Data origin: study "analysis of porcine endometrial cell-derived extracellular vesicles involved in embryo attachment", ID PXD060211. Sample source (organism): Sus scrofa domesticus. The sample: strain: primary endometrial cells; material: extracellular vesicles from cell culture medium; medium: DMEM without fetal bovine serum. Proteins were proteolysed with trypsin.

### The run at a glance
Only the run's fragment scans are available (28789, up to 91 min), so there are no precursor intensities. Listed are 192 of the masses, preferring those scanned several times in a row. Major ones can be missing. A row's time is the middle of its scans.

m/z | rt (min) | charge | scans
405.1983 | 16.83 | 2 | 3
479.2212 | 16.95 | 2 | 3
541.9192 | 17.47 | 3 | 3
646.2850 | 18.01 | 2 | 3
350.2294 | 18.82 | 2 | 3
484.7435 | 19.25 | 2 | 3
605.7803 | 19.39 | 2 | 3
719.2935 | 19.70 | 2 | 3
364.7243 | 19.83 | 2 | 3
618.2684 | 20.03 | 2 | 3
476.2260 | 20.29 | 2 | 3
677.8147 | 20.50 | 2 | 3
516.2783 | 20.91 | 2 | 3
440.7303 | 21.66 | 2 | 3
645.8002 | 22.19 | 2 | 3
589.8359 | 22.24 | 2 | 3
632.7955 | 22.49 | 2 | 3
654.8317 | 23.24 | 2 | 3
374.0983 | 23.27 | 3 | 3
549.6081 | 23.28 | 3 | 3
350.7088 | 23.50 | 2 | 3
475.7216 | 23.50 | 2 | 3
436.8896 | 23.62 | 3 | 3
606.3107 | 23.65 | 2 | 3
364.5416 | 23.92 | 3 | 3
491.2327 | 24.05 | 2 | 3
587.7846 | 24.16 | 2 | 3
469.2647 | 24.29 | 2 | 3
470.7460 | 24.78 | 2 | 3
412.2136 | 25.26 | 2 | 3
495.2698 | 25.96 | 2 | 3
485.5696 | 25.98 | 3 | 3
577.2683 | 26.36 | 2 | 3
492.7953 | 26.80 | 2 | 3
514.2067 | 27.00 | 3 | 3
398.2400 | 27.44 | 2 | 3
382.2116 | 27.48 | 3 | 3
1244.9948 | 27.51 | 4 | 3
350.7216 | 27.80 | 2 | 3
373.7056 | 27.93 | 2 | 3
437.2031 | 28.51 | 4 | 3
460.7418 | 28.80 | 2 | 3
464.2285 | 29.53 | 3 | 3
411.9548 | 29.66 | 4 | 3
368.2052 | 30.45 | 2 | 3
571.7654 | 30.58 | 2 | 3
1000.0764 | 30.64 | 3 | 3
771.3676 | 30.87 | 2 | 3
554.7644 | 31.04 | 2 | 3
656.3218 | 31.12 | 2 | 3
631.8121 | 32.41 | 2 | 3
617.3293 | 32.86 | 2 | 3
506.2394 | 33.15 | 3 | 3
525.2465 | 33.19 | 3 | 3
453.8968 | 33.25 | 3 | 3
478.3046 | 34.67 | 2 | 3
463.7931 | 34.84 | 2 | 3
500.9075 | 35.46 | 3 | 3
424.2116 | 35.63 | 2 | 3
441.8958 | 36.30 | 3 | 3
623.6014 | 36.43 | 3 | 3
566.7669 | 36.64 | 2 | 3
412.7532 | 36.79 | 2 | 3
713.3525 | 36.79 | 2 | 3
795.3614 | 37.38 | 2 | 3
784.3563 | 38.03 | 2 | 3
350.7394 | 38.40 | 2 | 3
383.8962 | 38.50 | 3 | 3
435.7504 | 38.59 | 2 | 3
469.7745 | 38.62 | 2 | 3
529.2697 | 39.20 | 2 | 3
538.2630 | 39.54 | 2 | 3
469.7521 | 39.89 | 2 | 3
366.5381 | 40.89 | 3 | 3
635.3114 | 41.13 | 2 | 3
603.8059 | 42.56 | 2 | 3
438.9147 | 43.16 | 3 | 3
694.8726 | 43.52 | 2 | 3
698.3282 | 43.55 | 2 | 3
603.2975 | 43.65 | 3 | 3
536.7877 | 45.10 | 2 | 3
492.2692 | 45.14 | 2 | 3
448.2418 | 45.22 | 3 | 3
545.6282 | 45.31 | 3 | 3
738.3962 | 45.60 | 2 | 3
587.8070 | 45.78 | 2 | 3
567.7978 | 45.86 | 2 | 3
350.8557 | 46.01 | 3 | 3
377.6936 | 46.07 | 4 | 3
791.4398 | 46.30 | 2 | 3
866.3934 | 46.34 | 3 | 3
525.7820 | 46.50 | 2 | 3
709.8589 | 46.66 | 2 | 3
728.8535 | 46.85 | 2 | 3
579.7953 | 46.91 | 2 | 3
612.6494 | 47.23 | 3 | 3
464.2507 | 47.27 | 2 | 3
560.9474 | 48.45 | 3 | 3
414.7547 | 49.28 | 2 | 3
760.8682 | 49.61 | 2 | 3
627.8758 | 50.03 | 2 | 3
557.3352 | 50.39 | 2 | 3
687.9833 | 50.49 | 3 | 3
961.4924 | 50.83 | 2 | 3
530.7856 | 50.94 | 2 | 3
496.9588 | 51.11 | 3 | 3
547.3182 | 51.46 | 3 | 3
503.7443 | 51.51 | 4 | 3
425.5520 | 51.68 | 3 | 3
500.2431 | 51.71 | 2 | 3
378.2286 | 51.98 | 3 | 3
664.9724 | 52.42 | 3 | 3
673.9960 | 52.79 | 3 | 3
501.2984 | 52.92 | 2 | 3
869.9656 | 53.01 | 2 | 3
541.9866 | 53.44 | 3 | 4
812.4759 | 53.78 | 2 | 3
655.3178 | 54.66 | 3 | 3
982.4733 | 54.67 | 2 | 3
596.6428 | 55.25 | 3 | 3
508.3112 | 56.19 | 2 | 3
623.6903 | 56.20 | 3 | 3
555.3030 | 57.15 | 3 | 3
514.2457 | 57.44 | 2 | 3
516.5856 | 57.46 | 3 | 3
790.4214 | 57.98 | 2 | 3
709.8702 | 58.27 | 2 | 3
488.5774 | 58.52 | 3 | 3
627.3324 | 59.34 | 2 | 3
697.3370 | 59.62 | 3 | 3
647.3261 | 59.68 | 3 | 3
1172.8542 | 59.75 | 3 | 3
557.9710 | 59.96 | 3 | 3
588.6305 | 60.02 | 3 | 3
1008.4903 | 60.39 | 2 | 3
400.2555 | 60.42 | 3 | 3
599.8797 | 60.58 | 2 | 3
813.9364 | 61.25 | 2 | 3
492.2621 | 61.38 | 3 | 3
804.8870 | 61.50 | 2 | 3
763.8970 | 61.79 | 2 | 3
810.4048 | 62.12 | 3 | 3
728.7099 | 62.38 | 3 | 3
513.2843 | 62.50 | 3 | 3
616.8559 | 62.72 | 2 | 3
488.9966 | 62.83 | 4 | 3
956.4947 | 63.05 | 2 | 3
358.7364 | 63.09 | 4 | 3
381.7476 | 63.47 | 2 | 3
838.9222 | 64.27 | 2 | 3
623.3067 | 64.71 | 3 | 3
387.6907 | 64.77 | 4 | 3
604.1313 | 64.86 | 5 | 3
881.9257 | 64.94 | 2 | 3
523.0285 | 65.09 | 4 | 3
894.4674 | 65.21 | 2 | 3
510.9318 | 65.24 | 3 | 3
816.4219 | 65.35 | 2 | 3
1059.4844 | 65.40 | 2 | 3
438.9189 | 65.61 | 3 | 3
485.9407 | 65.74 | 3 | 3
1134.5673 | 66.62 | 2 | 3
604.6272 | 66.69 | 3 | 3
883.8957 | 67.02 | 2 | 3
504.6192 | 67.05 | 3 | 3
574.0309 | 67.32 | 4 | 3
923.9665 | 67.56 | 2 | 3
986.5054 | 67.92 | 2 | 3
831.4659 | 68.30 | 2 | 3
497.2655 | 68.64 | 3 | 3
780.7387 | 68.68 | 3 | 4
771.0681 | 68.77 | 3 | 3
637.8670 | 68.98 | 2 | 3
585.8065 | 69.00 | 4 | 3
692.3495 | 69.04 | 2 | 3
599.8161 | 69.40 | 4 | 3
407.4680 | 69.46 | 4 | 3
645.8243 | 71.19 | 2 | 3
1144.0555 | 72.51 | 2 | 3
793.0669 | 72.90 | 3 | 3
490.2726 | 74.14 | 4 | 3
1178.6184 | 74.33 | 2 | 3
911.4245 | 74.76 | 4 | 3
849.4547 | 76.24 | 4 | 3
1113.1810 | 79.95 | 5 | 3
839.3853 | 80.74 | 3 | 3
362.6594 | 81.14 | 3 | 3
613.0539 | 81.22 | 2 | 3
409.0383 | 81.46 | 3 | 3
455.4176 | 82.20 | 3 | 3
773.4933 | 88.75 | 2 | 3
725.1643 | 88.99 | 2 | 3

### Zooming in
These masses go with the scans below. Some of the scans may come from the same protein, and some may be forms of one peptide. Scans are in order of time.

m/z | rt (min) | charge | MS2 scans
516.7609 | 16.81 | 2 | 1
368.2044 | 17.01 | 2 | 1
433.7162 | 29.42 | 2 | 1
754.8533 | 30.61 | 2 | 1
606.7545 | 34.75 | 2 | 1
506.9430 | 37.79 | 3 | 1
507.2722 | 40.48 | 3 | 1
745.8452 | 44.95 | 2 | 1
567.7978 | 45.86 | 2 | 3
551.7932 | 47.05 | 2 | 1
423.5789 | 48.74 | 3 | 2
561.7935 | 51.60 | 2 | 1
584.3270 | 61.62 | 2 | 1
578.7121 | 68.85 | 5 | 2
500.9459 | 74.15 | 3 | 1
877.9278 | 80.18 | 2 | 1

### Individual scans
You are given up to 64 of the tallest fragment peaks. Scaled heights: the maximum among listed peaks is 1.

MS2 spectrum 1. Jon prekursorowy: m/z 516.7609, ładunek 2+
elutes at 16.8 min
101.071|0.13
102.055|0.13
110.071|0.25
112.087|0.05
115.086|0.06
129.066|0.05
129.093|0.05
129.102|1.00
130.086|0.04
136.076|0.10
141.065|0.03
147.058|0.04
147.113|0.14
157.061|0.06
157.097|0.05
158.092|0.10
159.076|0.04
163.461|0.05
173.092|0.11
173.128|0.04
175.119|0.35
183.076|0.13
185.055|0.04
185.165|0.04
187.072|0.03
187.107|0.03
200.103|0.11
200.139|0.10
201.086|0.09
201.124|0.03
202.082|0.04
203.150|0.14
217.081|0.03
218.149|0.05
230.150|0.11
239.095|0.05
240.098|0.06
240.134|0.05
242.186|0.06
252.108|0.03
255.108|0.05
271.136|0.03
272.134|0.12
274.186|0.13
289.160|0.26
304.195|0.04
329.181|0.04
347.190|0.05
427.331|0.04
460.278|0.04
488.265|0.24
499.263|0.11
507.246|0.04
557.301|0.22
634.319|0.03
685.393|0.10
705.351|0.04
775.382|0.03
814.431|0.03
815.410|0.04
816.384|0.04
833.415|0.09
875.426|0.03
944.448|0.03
Annotated peaks: y1 at 147.113, y2 at 218.149, y3 at 347.190, y4 at 460.278, y5 at 634.319, y6 at 705.351, y7 at 833.415, b2 at 200.103, y1-H2O at 129.102, y1-NH3 at 130.086, y2-H2O at 200.139, y2-NH3 at 201.124, y3-H2O at 329.181, y7-H2O at 815.410, y7-NH3 at 816.384, y8-NH3 at 944.448, b2-NH3 at 183.076, Q immonium at 101.071, E immonium at 102.055
Assignment: AQQAC[+71.0371]IEAK
Conf.: 90%
From: E3 ubiquitin-protein ligase CHIP (STUB1, A0A4X1SS64)

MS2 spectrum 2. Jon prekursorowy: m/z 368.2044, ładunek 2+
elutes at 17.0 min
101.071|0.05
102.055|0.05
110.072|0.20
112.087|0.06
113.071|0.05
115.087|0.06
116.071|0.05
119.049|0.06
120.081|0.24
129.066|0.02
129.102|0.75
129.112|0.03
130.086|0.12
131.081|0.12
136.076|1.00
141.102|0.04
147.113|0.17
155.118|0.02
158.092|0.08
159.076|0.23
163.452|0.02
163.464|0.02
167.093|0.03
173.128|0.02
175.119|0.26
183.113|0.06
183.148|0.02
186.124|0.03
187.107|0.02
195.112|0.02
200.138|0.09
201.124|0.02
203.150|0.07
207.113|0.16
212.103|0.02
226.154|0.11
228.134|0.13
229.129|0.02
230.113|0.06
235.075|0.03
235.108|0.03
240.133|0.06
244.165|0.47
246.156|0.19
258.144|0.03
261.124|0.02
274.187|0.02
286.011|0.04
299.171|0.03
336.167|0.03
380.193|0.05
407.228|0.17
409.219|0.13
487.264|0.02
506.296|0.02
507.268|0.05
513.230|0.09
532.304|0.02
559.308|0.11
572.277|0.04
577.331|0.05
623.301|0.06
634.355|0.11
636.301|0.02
Annotated peaks: y1 at 147.113, y2 at 244.165, y3 at 407.228, y4 at 506.296, y5 at 577.331, y6 at 634.355, b2 at 159.076, b3 at 230.113, y1-H2O at 129.102, y1-NH3 at 130.086, y2-H2O at 226.154, b3-H2O at 212.103, a2 at 131.081, int GAV at 228.134, Y immonium at 136.076
Assignment: TGAVYPK
Conf.: 99%
From: Galactose mutarotase (GALM, Q9GKX6)

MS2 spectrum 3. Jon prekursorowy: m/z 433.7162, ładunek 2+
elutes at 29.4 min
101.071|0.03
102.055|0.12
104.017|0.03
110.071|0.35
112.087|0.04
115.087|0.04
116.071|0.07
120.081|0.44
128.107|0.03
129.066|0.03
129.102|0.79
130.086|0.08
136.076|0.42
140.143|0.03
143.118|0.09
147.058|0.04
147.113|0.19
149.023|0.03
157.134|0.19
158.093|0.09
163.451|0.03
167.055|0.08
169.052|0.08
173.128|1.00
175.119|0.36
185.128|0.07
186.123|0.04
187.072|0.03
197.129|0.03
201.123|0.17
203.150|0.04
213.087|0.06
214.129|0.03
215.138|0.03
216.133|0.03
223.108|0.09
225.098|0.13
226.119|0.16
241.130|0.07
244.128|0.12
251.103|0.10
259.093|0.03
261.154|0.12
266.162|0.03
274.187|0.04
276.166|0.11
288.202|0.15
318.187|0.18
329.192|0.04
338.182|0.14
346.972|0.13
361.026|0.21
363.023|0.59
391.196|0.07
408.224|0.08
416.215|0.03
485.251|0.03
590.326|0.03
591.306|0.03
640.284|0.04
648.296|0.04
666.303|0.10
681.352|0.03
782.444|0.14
Annotated peaks: y1 at 147.113, y2 at 261.154, y3 at 408.224, y5 at 666.303, b2 at 201.123, y1-H2O at 129.102, y1-NH3 at 130.086, y2-NH3 at 244.128, y3-NH3 at 391.196, y5-H2O at 648.296, a2 at 173.128, E immonium at 102.055, F immonium at 120.081
Assignment: SLEEFNK
Conf.: 90%
From: Fetuin B (FETUB, F1SFI6)

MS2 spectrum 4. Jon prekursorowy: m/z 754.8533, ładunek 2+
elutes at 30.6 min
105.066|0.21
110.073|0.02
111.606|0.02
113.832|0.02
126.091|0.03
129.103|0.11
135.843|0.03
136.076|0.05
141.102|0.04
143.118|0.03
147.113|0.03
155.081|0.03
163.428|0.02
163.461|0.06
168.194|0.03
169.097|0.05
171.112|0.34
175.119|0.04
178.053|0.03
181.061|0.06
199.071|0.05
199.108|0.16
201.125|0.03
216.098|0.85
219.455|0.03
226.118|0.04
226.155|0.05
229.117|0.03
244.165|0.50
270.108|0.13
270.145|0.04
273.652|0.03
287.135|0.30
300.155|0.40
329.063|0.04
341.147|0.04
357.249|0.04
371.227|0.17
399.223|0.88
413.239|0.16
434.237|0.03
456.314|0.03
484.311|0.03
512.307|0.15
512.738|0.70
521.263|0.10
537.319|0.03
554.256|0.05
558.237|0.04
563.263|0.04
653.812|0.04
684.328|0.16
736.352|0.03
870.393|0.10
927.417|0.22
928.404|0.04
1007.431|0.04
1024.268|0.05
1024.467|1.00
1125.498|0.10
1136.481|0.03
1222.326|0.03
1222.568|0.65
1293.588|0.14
Annotated peaks: y1 at 175.119, y4 at 434.237, y5 at 521.263, y6 at 684.328, y8 at 870.393, y9 at 927.417, y10 at 1024.467, y10++ at 512.738, y11 at 1125.498, y11++ at 563.263, y12 at 1222.568, y13 at 1293.588, b2 at 216.098, b3 at 287.135, y10-NH3 at 1007.431, y11-H2O++ at 554.256, b2-NH3 at 199.071, b3-NH3 at 270.108, int AP-CO at 141.102, int PG at 155.081, int AP at 169.097, int PT-CO at 171.112, int PT at 199.108, int APT at 270.145, int PGDA at 341.147, Y immonium at 136.076
Assignment: SQAPTPGDAYSTASR
Conf.: 99%
From: Fetuin B (FETUB, F1SFI6)

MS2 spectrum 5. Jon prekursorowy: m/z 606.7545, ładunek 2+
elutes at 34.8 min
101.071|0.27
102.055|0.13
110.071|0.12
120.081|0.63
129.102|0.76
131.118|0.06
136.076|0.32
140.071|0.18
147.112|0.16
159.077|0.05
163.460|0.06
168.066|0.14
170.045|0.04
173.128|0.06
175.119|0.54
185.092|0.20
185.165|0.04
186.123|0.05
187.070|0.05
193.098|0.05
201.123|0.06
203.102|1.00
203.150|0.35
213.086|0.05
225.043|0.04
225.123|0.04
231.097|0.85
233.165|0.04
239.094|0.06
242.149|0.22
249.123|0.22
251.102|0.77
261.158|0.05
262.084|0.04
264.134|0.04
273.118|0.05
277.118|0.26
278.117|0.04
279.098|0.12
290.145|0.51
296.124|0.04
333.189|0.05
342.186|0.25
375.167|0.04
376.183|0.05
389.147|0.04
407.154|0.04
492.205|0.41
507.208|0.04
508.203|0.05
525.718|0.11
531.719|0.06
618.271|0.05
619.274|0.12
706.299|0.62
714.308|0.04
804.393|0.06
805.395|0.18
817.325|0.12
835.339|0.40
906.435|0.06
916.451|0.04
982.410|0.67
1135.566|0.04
Annotated peaks: y1 at 175.119, y2 at 290.145, y4 at 492.205, y6 at 706.299, y7 at 835.339, y8 at 982.410, b2 at 231.097, b4 at 507.208, y2-NH3 at 273.118, y7-H2O at 817.325, b2-H2O at 213.086, a2 at 203.102, int EF-CO at 249.123, int EF at 277.118, E immonium at 102.055, F immonium at 120.081
Assignment: TEFEVDSDDR
Conf.: 99%
From: Basigin (BSG, A0A0B8RT65)

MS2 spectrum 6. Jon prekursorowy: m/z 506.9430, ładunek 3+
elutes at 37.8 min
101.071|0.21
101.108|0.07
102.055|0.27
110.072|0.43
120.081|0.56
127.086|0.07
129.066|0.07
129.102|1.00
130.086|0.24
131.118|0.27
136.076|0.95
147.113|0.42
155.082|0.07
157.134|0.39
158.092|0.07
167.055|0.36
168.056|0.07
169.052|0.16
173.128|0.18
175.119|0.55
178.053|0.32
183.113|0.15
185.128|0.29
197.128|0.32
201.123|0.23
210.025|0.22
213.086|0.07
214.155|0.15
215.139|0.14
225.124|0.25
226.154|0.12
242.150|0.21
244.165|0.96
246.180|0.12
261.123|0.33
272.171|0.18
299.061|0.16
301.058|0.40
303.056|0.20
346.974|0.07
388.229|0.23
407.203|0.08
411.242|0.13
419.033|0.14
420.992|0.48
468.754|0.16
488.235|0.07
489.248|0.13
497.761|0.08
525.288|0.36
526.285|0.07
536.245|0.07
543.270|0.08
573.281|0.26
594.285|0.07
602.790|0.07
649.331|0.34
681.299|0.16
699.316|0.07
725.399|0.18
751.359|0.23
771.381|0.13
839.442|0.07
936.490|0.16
Annotated peaks: y1 at 175.119, y4 at 388.229, y5 at 525.288, y7 at 725.399, y8 at 839.442, y9 at 936.490, y9++ at 468.754, b2 at 185.128, y1-NH3 at 158.092, y12-NH3++ at 602.790, a2 at 157.134, H immonium at 110.072
Assignment: LAINNGPNSLHGGVR
Conf.: 99%
From: Galactose mutarotase (GALM, Q9GKX6)

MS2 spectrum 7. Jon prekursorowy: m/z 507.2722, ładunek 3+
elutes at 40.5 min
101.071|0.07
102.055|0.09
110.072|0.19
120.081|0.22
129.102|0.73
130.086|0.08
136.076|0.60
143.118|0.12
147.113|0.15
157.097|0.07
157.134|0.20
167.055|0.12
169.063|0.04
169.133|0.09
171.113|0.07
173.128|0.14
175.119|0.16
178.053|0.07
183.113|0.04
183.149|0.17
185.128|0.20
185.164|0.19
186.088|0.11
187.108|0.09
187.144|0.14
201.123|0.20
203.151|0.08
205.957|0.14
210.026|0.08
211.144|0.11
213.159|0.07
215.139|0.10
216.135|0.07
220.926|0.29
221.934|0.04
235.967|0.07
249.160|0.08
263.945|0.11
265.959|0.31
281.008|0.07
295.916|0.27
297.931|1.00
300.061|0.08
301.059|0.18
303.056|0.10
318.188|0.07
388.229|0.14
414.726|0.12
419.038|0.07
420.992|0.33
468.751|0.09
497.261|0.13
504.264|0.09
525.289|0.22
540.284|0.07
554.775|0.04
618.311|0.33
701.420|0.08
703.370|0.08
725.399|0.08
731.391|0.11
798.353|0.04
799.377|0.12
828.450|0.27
Against scan 6, the neutral mass is about 0.99 Da heavier. Recurring here: that scan's b2, y1, y4, y5, y7 and y9++.
Annotated peaks: y1 at 175.119, y4 at 388.229, y5 at 525.289, y7 at 725.399, y9++ at 468.751, y10++ at 497.261, y11++ at 554.775, b2 at 185.128, a2 at 157.134, H immonium at 110.072
Assignment: LAINN[Deamidated]GPNSLHGGVR
Conf.: 85%
From: Galactose mutarotase (GALM, Q9GKX6)

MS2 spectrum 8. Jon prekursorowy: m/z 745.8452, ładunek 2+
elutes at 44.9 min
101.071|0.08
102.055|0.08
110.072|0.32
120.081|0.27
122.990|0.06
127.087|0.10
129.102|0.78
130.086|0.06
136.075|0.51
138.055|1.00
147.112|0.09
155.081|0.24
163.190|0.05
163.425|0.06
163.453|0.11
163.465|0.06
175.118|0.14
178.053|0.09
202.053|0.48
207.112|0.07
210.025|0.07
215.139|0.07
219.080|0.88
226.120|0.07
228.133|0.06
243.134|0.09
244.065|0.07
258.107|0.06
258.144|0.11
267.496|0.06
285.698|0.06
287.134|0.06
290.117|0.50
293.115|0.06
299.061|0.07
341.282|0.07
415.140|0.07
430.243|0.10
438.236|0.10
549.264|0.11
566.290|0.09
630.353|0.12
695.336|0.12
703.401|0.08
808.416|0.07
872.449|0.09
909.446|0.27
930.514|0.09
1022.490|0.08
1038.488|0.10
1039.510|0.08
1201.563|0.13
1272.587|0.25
Annotated peaks: y1 at 147.112, y3 at 438.236, y4 at 566.290, y5 at 695.336, y6 at 808.416, y9 at 1201.563, y10 at 1272.587, b2 at 219.080, b3 at 290.117, y1-H2O at 129.102, y1-NH3 at 130.086, y2-NH3 at 258.144, y4-NH3 at 549.264, b2-CH4SO at 155.081, b3-CH4SO at 226.120, Q immonium at 101.071, E immonium at 102.055, Y immonium at 136.075
Assignment: AM[Oxidation]AYETLEQYQK
Conf.: 99%
From: Sperm-associated antigen 1 (SPAG1, A0A4X1TWJ1)

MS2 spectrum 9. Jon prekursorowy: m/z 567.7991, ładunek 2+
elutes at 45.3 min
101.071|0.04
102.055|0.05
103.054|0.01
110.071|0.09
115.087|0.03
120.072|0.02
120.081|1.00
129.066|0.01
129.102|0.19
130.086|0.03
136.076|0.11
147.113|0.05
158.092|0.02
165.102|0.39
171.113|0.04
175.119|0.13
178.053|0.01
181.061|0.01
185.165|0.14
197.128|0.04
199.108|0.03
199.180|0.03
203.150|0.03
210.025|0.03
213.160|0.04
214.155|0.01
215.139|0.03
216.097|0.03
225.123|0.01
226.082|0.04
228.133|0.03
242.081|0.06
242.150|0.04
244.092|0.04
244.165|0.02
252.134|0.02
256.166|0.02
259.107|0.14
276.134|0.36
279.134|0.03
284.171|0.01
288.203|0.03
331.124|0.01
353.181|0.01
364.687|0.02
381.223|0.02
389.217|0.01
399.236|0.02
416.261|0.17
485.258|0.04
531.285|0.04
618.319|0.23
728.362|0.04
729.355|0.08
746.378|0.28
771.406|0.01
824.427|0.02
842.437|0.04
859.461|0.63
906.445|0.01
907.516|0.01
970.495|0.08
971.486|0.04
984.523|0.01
Annotated peaks: y1 at 175.119, y2 at 288.203, y3 at 416.261, y4 at 531.285, y5 at 618.319, y6 at 746.378, y7 at 859.461, b2 at 276.134, b3 at 389.217, y1-NH3 at 158.092, y3-NH3 at 399.236, y6-H2O at 728.362, y6-NH3 at 729.355, y6-H2O++ at 364.687, y7-NH3 at 842.437, y8-NH3 at 970.495, y8-H2O++ at 485.258, b2-NH3 at 259.107, int QL-CO at 214.155, int QS at 216.097, int QL at 242.150, int DQ at 244.092, int QSD at 331.124, Q immonium at 101.071, F immonium at 120.081
Assignment: FQLQSDQLR
Conf.: 99%
From: Galactose mutarotase (GALM, Q9GKX6)

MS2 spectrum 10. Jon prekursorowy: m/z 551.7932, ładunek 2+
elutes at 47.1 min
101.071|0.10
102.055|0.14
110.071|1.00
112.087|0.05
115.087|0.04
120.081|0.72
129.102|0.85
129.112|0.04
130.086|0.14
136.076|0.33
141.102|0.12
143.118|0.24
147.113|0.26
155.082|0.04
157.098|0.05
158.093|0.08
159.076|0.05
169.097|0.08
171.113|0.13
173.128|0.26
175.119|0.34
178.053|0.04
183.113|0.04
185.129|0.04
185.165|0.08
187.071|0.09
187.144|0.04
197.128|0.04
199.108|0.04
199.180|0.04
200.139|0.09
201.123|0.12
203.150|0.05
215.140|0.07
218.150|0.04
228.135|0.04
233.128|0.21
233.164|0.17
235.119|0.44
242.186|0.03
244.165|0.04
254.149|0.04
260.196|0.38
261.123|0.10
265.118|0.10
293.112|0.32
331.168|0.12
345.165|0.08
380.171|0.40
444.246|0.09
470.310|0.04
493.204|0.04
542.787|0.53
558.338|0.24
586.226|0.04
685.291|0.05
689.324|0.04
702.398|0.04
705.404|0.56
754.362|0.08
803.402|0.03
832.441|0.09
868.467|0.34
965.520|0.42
Annotated peaks: y1 at 175.119, y6 at 558.338, y7 at 705.404, y8 at 868.467, y9 at 965.520, b2 at 235.119, y1-NH3 at 158.093, b3-H2O at 380.171, b7-H2O at 754.362, precursor-H2O++ at 542.787, int VG-CO at 129.102, int AV-CO at 143.118, int VG at 157.098, int AV at 171.113, int GAV at 228.135, int PY-CO at 233.128, int PY at 261.123, H immonium at 110.071, R-NH3 immonium at 112.087, F immonium at 120.081, R immonium at 129.112, Y immonium at 136.076
Assignment: HPYFGAVVGR
Conf.: 99%
From: Galactose mutarotase (GALM, Q9GKX6)

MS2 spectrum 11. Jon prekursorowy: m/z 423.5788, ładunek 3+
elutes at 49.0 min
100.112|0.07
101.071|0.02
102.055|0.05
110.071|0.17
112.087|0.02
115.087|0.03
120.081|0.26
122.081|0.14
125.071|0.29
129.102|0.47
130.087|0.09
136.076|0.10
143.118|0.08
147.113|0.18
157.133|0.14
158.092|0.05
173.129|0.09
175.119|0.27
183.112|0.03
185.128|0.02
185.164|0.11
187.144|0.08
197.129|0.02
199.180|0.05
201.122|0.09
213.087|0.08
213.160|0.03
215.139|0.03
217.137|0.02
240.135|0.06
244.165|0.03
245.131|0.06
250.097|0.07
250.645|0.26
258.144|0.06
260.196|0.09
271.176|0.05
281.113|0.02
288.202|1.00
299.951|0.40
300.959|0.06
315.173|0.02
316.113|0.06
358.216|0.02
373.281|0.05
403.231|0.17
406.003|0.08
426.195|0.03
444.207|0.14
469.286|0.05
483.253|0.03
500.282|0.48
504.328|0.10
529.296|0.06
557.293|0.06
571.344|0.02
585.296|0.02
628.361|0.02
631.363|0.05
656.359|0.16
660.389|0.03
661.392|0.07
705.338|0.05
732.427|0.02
Annotated peaks: y1 at 175.119, y2 at 288.202, y3 at 403.231, y4 at 500.282, y4++ at 250.645, b2 at 213.160, b6 at 656.359, y1-NH3 at 158.092, y2-NH3 at 271.176, y4-NH3 at 483.253, a2 at 185.164, int EDA at 316.113, int KEDA at 444.207, E immonium at 102.055, R-NH3 immonium at 112.087
Assignment: VLKEDALPDLR
Conf.: 99%
From: Basigin (BSG, A0A0B8RT65)

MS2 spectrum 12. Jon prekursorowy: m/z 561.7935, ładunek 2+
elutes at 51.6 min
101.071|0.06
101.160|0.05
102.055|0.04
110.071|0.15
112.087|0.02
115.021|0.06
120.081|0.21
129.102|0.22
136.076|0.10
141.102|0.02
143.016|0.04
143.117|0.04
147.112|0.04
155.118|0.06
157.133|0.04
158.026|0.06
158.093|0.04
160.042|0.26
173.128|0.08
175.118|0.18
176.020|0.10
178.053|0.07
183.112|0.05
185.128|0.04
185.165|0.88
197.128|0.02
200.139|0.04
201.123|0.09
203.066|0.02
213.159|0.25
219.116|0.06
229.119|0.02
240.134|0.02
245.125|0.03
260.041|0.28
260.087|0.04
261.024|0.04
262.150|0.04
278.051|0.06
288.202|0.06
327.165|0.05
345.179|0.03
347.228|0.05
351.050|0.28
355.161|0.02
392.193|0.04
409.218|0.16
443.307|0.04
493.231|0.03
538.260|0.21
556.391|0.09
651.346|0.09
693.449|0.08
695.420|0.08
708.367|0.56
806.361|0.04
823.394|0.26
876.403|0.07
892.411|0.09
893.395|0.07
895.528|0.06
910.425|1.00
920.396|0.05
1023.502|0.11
Annotated peaks: y1 at 175.118, y2 at 262.150, y3 at 409.218, y4 at 538.260, y5 at 651.346, y6 at 708.367, y7 at 823.394, y8 at 910.425, y9 at 1023.502, b2 at 213.159, y1-NH3 at 158.093, y2-NH3 at 245.125, y3-NH3 at 392.193, y7-NH3 at 806.361, y8-H2O at 892.411, y8-NH3 at 893.395, a2 at 185.165, int LS-CO at 173.128, int LS-H2O at 183.112, int LS at 201.123, int SN[Deamidated] at 203.066, int SN[Deamidated]G at 260.087, E immonium at 102.055, R-NH3 immonium at 112.087, F immonium at 120.081
Assignment: VLSN[Deamidated]GIEFSR
Conf.: 99%
From: Galactose mutarotase (GALM, Q9GKX6)

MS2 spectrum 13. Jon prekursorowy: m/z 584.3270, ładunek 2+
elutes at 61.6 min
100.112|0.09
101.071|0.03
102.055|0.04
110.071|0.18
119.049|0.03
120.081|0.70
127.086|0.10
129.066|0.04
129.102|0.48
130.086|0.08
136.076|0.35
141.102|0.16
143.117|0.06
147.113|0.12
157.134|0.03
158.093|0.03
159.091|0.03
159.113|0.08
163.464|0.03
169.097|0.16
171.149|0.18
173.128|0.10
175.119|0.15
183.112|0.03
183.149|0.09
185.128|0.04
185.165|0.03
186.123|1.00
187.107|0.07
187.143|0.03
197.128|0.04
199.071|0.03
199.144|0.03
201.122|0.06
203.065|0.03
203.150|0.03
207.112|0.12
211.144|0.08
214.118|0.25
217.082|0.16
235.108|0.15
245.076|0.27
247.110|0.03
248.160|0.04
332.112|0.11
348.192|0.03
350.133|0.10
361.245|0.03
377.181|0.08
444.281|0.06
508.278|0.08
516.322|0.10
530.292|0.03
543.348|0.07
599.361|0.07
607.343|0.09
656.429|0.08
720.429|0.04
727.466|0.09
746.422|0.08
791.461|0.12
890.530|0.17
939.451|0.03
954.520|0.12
Annotated peaks: y1 at 147.113, y2 at 248.160, y3 at 361.245, y4 at 508.278, y5 at 607.343, y6 at 720.429, y7 at 791.461, y8 at 954.520, b2 at 214.118, b3 at 377.181, y1-H2O at 129.102, y1-NH3 at 130.086, y4-CH4SO at 444.281, y5-CH4SO at 543.348, y6-CH4SO at 656.429, y7-CH4SO at 727.466, y8-CH4SO at 890.530, a2 at 186.123, int YAI at 348.192, Y immonium at 136.076
Assignment: NVYAIVM[Oxidation]LTK
Conf.: 99%
From: Receptor-type tyrosine-protein phosphatase eta (A0A8D1ZBB5)

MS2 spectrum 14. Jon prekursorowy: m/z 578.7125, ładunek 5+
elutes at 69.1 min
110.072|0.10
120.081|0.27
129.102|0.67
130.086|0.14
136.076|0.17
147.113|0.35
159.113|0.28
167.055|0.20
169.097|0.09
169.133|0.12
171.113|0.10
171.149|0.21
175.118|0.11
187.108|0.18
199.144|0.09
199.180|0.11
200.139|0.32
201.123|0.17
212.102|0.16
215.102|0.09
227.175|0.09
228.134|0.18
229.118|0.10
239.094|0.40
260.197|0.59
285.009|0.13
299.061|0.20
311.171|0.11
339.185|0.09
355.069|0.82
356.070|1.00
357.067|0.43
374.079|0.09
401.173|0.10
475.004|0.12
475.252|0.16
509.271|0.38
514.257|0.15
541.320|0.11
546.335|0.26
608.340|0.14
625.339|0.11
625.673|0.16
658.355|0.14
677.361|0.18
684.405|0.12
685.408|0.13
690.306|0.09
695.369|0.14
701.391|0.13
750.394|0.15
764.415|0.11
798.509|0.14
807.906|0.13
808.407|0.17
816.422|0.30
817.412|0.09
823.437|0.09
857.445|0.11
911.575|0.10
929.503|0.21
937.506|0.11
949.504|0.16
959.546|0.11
Annotated peaks: no assignments
Assignment: no reliable match

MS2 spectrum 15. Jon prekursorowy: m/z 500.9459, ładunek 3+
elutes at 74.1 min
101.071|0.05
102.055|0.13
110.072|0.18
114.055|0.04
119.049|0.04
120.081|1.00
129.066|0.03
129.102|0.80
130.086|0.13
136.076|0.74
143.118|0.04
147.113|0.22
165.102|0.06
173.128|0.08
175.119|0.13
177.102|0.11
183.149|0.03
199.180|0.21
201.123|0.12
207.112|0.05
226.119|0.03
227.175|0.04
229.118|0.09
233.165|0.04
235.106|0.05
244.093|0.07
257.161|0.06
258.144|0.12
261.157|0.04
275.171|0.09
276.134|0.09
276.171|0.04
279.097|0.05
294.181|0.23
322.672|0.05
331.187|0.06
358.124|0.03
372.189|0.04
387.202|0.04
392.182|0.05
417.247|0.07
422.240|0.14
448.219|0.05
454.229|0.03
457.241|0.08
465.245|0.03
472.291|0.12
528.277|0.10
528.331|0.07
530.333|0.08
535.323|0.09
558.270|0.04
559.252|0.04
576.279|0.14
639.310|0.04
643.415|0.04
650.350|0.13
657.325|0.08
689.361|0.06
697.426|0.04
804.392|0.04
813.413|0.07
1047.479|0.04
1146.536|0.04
Annotated peaks: y1 at 147.113, y2 at 294.181, y3 at 457.241, y4 at 528.277, y5 at 657.325, y6 at 804.392, y8 at 1047.479, y9 at 1146.536, b2 at 227.175, b6 at 697.426, y1-H2O at 129.102, y1-NH3 at 130.086, y2-H2O at 276.171, y5-H2O at 639.310, a2 at 199.180, int VE-CO at 201.123, int AY-CO at 207.112, int VE at 229.118, int AY at 235.106, int EN at 244.093, E immonium at 102.055, F immonium at 120.081, Y immonium at 136.076
Assignment: LIKVENFEAYFK
Conf.: 90%
From: Receptor-type tyrosine-protein phosphatase eta (A0A8D1ZBB5)

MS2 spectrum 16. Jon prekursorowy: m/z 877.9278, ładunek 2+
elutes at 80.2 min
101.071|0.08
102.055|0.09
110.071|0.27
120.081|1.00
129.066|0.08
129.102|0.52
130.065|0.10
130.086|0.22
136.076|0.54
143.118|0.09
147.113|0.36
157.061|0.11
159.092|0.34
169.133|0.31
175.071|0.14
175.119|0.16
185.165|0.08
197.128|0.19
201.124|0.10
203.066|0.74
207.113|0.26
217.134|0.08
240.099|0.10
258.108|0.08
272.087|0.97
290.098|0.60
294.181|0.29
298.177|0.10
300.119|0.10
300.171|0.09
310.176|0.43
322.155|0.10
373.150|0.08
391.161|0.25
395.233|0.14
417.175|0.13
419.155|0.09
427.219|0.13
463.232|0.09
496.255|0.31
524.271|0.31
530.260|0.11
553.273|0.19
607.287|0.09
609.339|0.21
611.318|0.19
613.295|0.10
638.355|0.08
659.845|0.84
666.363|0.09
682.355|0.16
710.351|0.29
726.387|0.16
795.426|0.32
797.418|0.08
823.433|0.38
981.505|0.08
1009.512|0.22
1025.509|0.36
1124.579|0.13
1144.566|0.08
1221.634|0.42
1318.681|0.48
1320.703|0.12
Annotated peaks: y1 at 147.113, y2 at 310.176, y3 at 496.255, y4 at 609.339, y7 at 1025.509, y8 at 1124.579, y9 at 1221.634, y9++ at 611.318, y10 at 1318.681, y10++ at 659.845, b2 at 203.066, b3 at 290.098, y1-H2O at 129.102, y1-NH3 at 130.086, b3-H2O at 272.087, b4-H2O at 419.155, a2 at 175.071, int PV-CO at 169.133, int PV at 197.128, int VT at 201.124, int PPV at 294.181, int PVT at 298.177, int WL at 300.171, int TEW at 417.175, int PVTE at 427.219, int LWY at 463.232, int PPVTE at 524.271, int TEWL at 530.260, int PVTEW at 613.295, int PPVTEW at 710.351, int PVTEWL at 726.387, E immonium at 102.055, F immonium at 120.081, Y immonium at 136.076, W immonium at 159.092
Assignment: SDSFPPVTEWLWYK
Conf.: 99%
From: Basigin (BSG, A0A0B8RT65)

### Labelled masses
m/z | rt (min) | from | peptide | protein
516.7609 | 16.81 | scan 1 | AQQAC[+71.0371]IEAK | STUB1
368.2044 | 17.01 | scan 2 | TGAVYPK | GALM
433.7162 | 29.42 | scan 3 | SLEEFNK | FETUB
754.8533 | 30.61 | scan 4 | SQAPTPGDAYSTASR | FETUB
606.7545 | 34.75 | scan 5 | TEFEVDSDDR | BSG
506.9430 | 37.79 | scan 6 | LAINNGPNSLHGGVR | GALM
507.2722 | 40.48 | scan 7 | LAINN[Deamidated]GPNSLHGGVR | GALM
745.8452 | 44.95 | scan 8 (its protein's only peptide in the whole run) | AM[Oxidation]AYETLEQYQK | SPAG1 (rests on one peptide)
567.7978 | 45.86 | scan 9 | FQLQSDQLR | GALM
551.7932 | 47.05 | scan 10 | HPYFGAVVGR | GALM
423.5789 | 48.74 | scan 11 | VLKEDALPDLR | BSG
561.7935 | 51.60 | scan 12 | VLSN[Deamidated]GIEFSR | GALM
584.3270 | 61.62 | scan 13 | NVYAIVM[Oxidation]LTK | Receptor-type tyrosine-protein phosphatase eta (A0A8D1ZBB5)
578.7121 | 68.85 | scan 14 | unknown | -
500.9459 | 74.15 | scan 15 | LIKVENFEAYFK | Receptor-type tyrosine-protein phosphatase eta (A0A8D1ZBB5)
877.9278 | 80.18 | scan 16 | SDSFPPVTEWLWYK | BSG

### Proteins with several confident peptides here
- Scans 2, 6, 7, 9, 10 and 12: 5 peptides of Galactose mutarotase (GALM, Q9GKX6). These scans cover residues 22-30, 69-78, 97-111, 122-131 and 294-300 of its 342 residues.
- Scans 3 and 4: 2 peptides of Fetuin B (FETUB, F1SFI6). These scans cover residues 173-179 and 258-272 of its 377 residues.
- Scans 5, 11 and 16: 3 peptides of Basigin (BSG, A0A0B8RT65). These scans cover residues 61-81 and 128-141 of its 269 residues.
- Scans 13 and 15: 2 peptides of Receptor-type tyrosine-protein phosphatase eta (A0A8D1ZBB5). These scans cover residues 1109-1120 and 1220-1229 of its 1426 residues.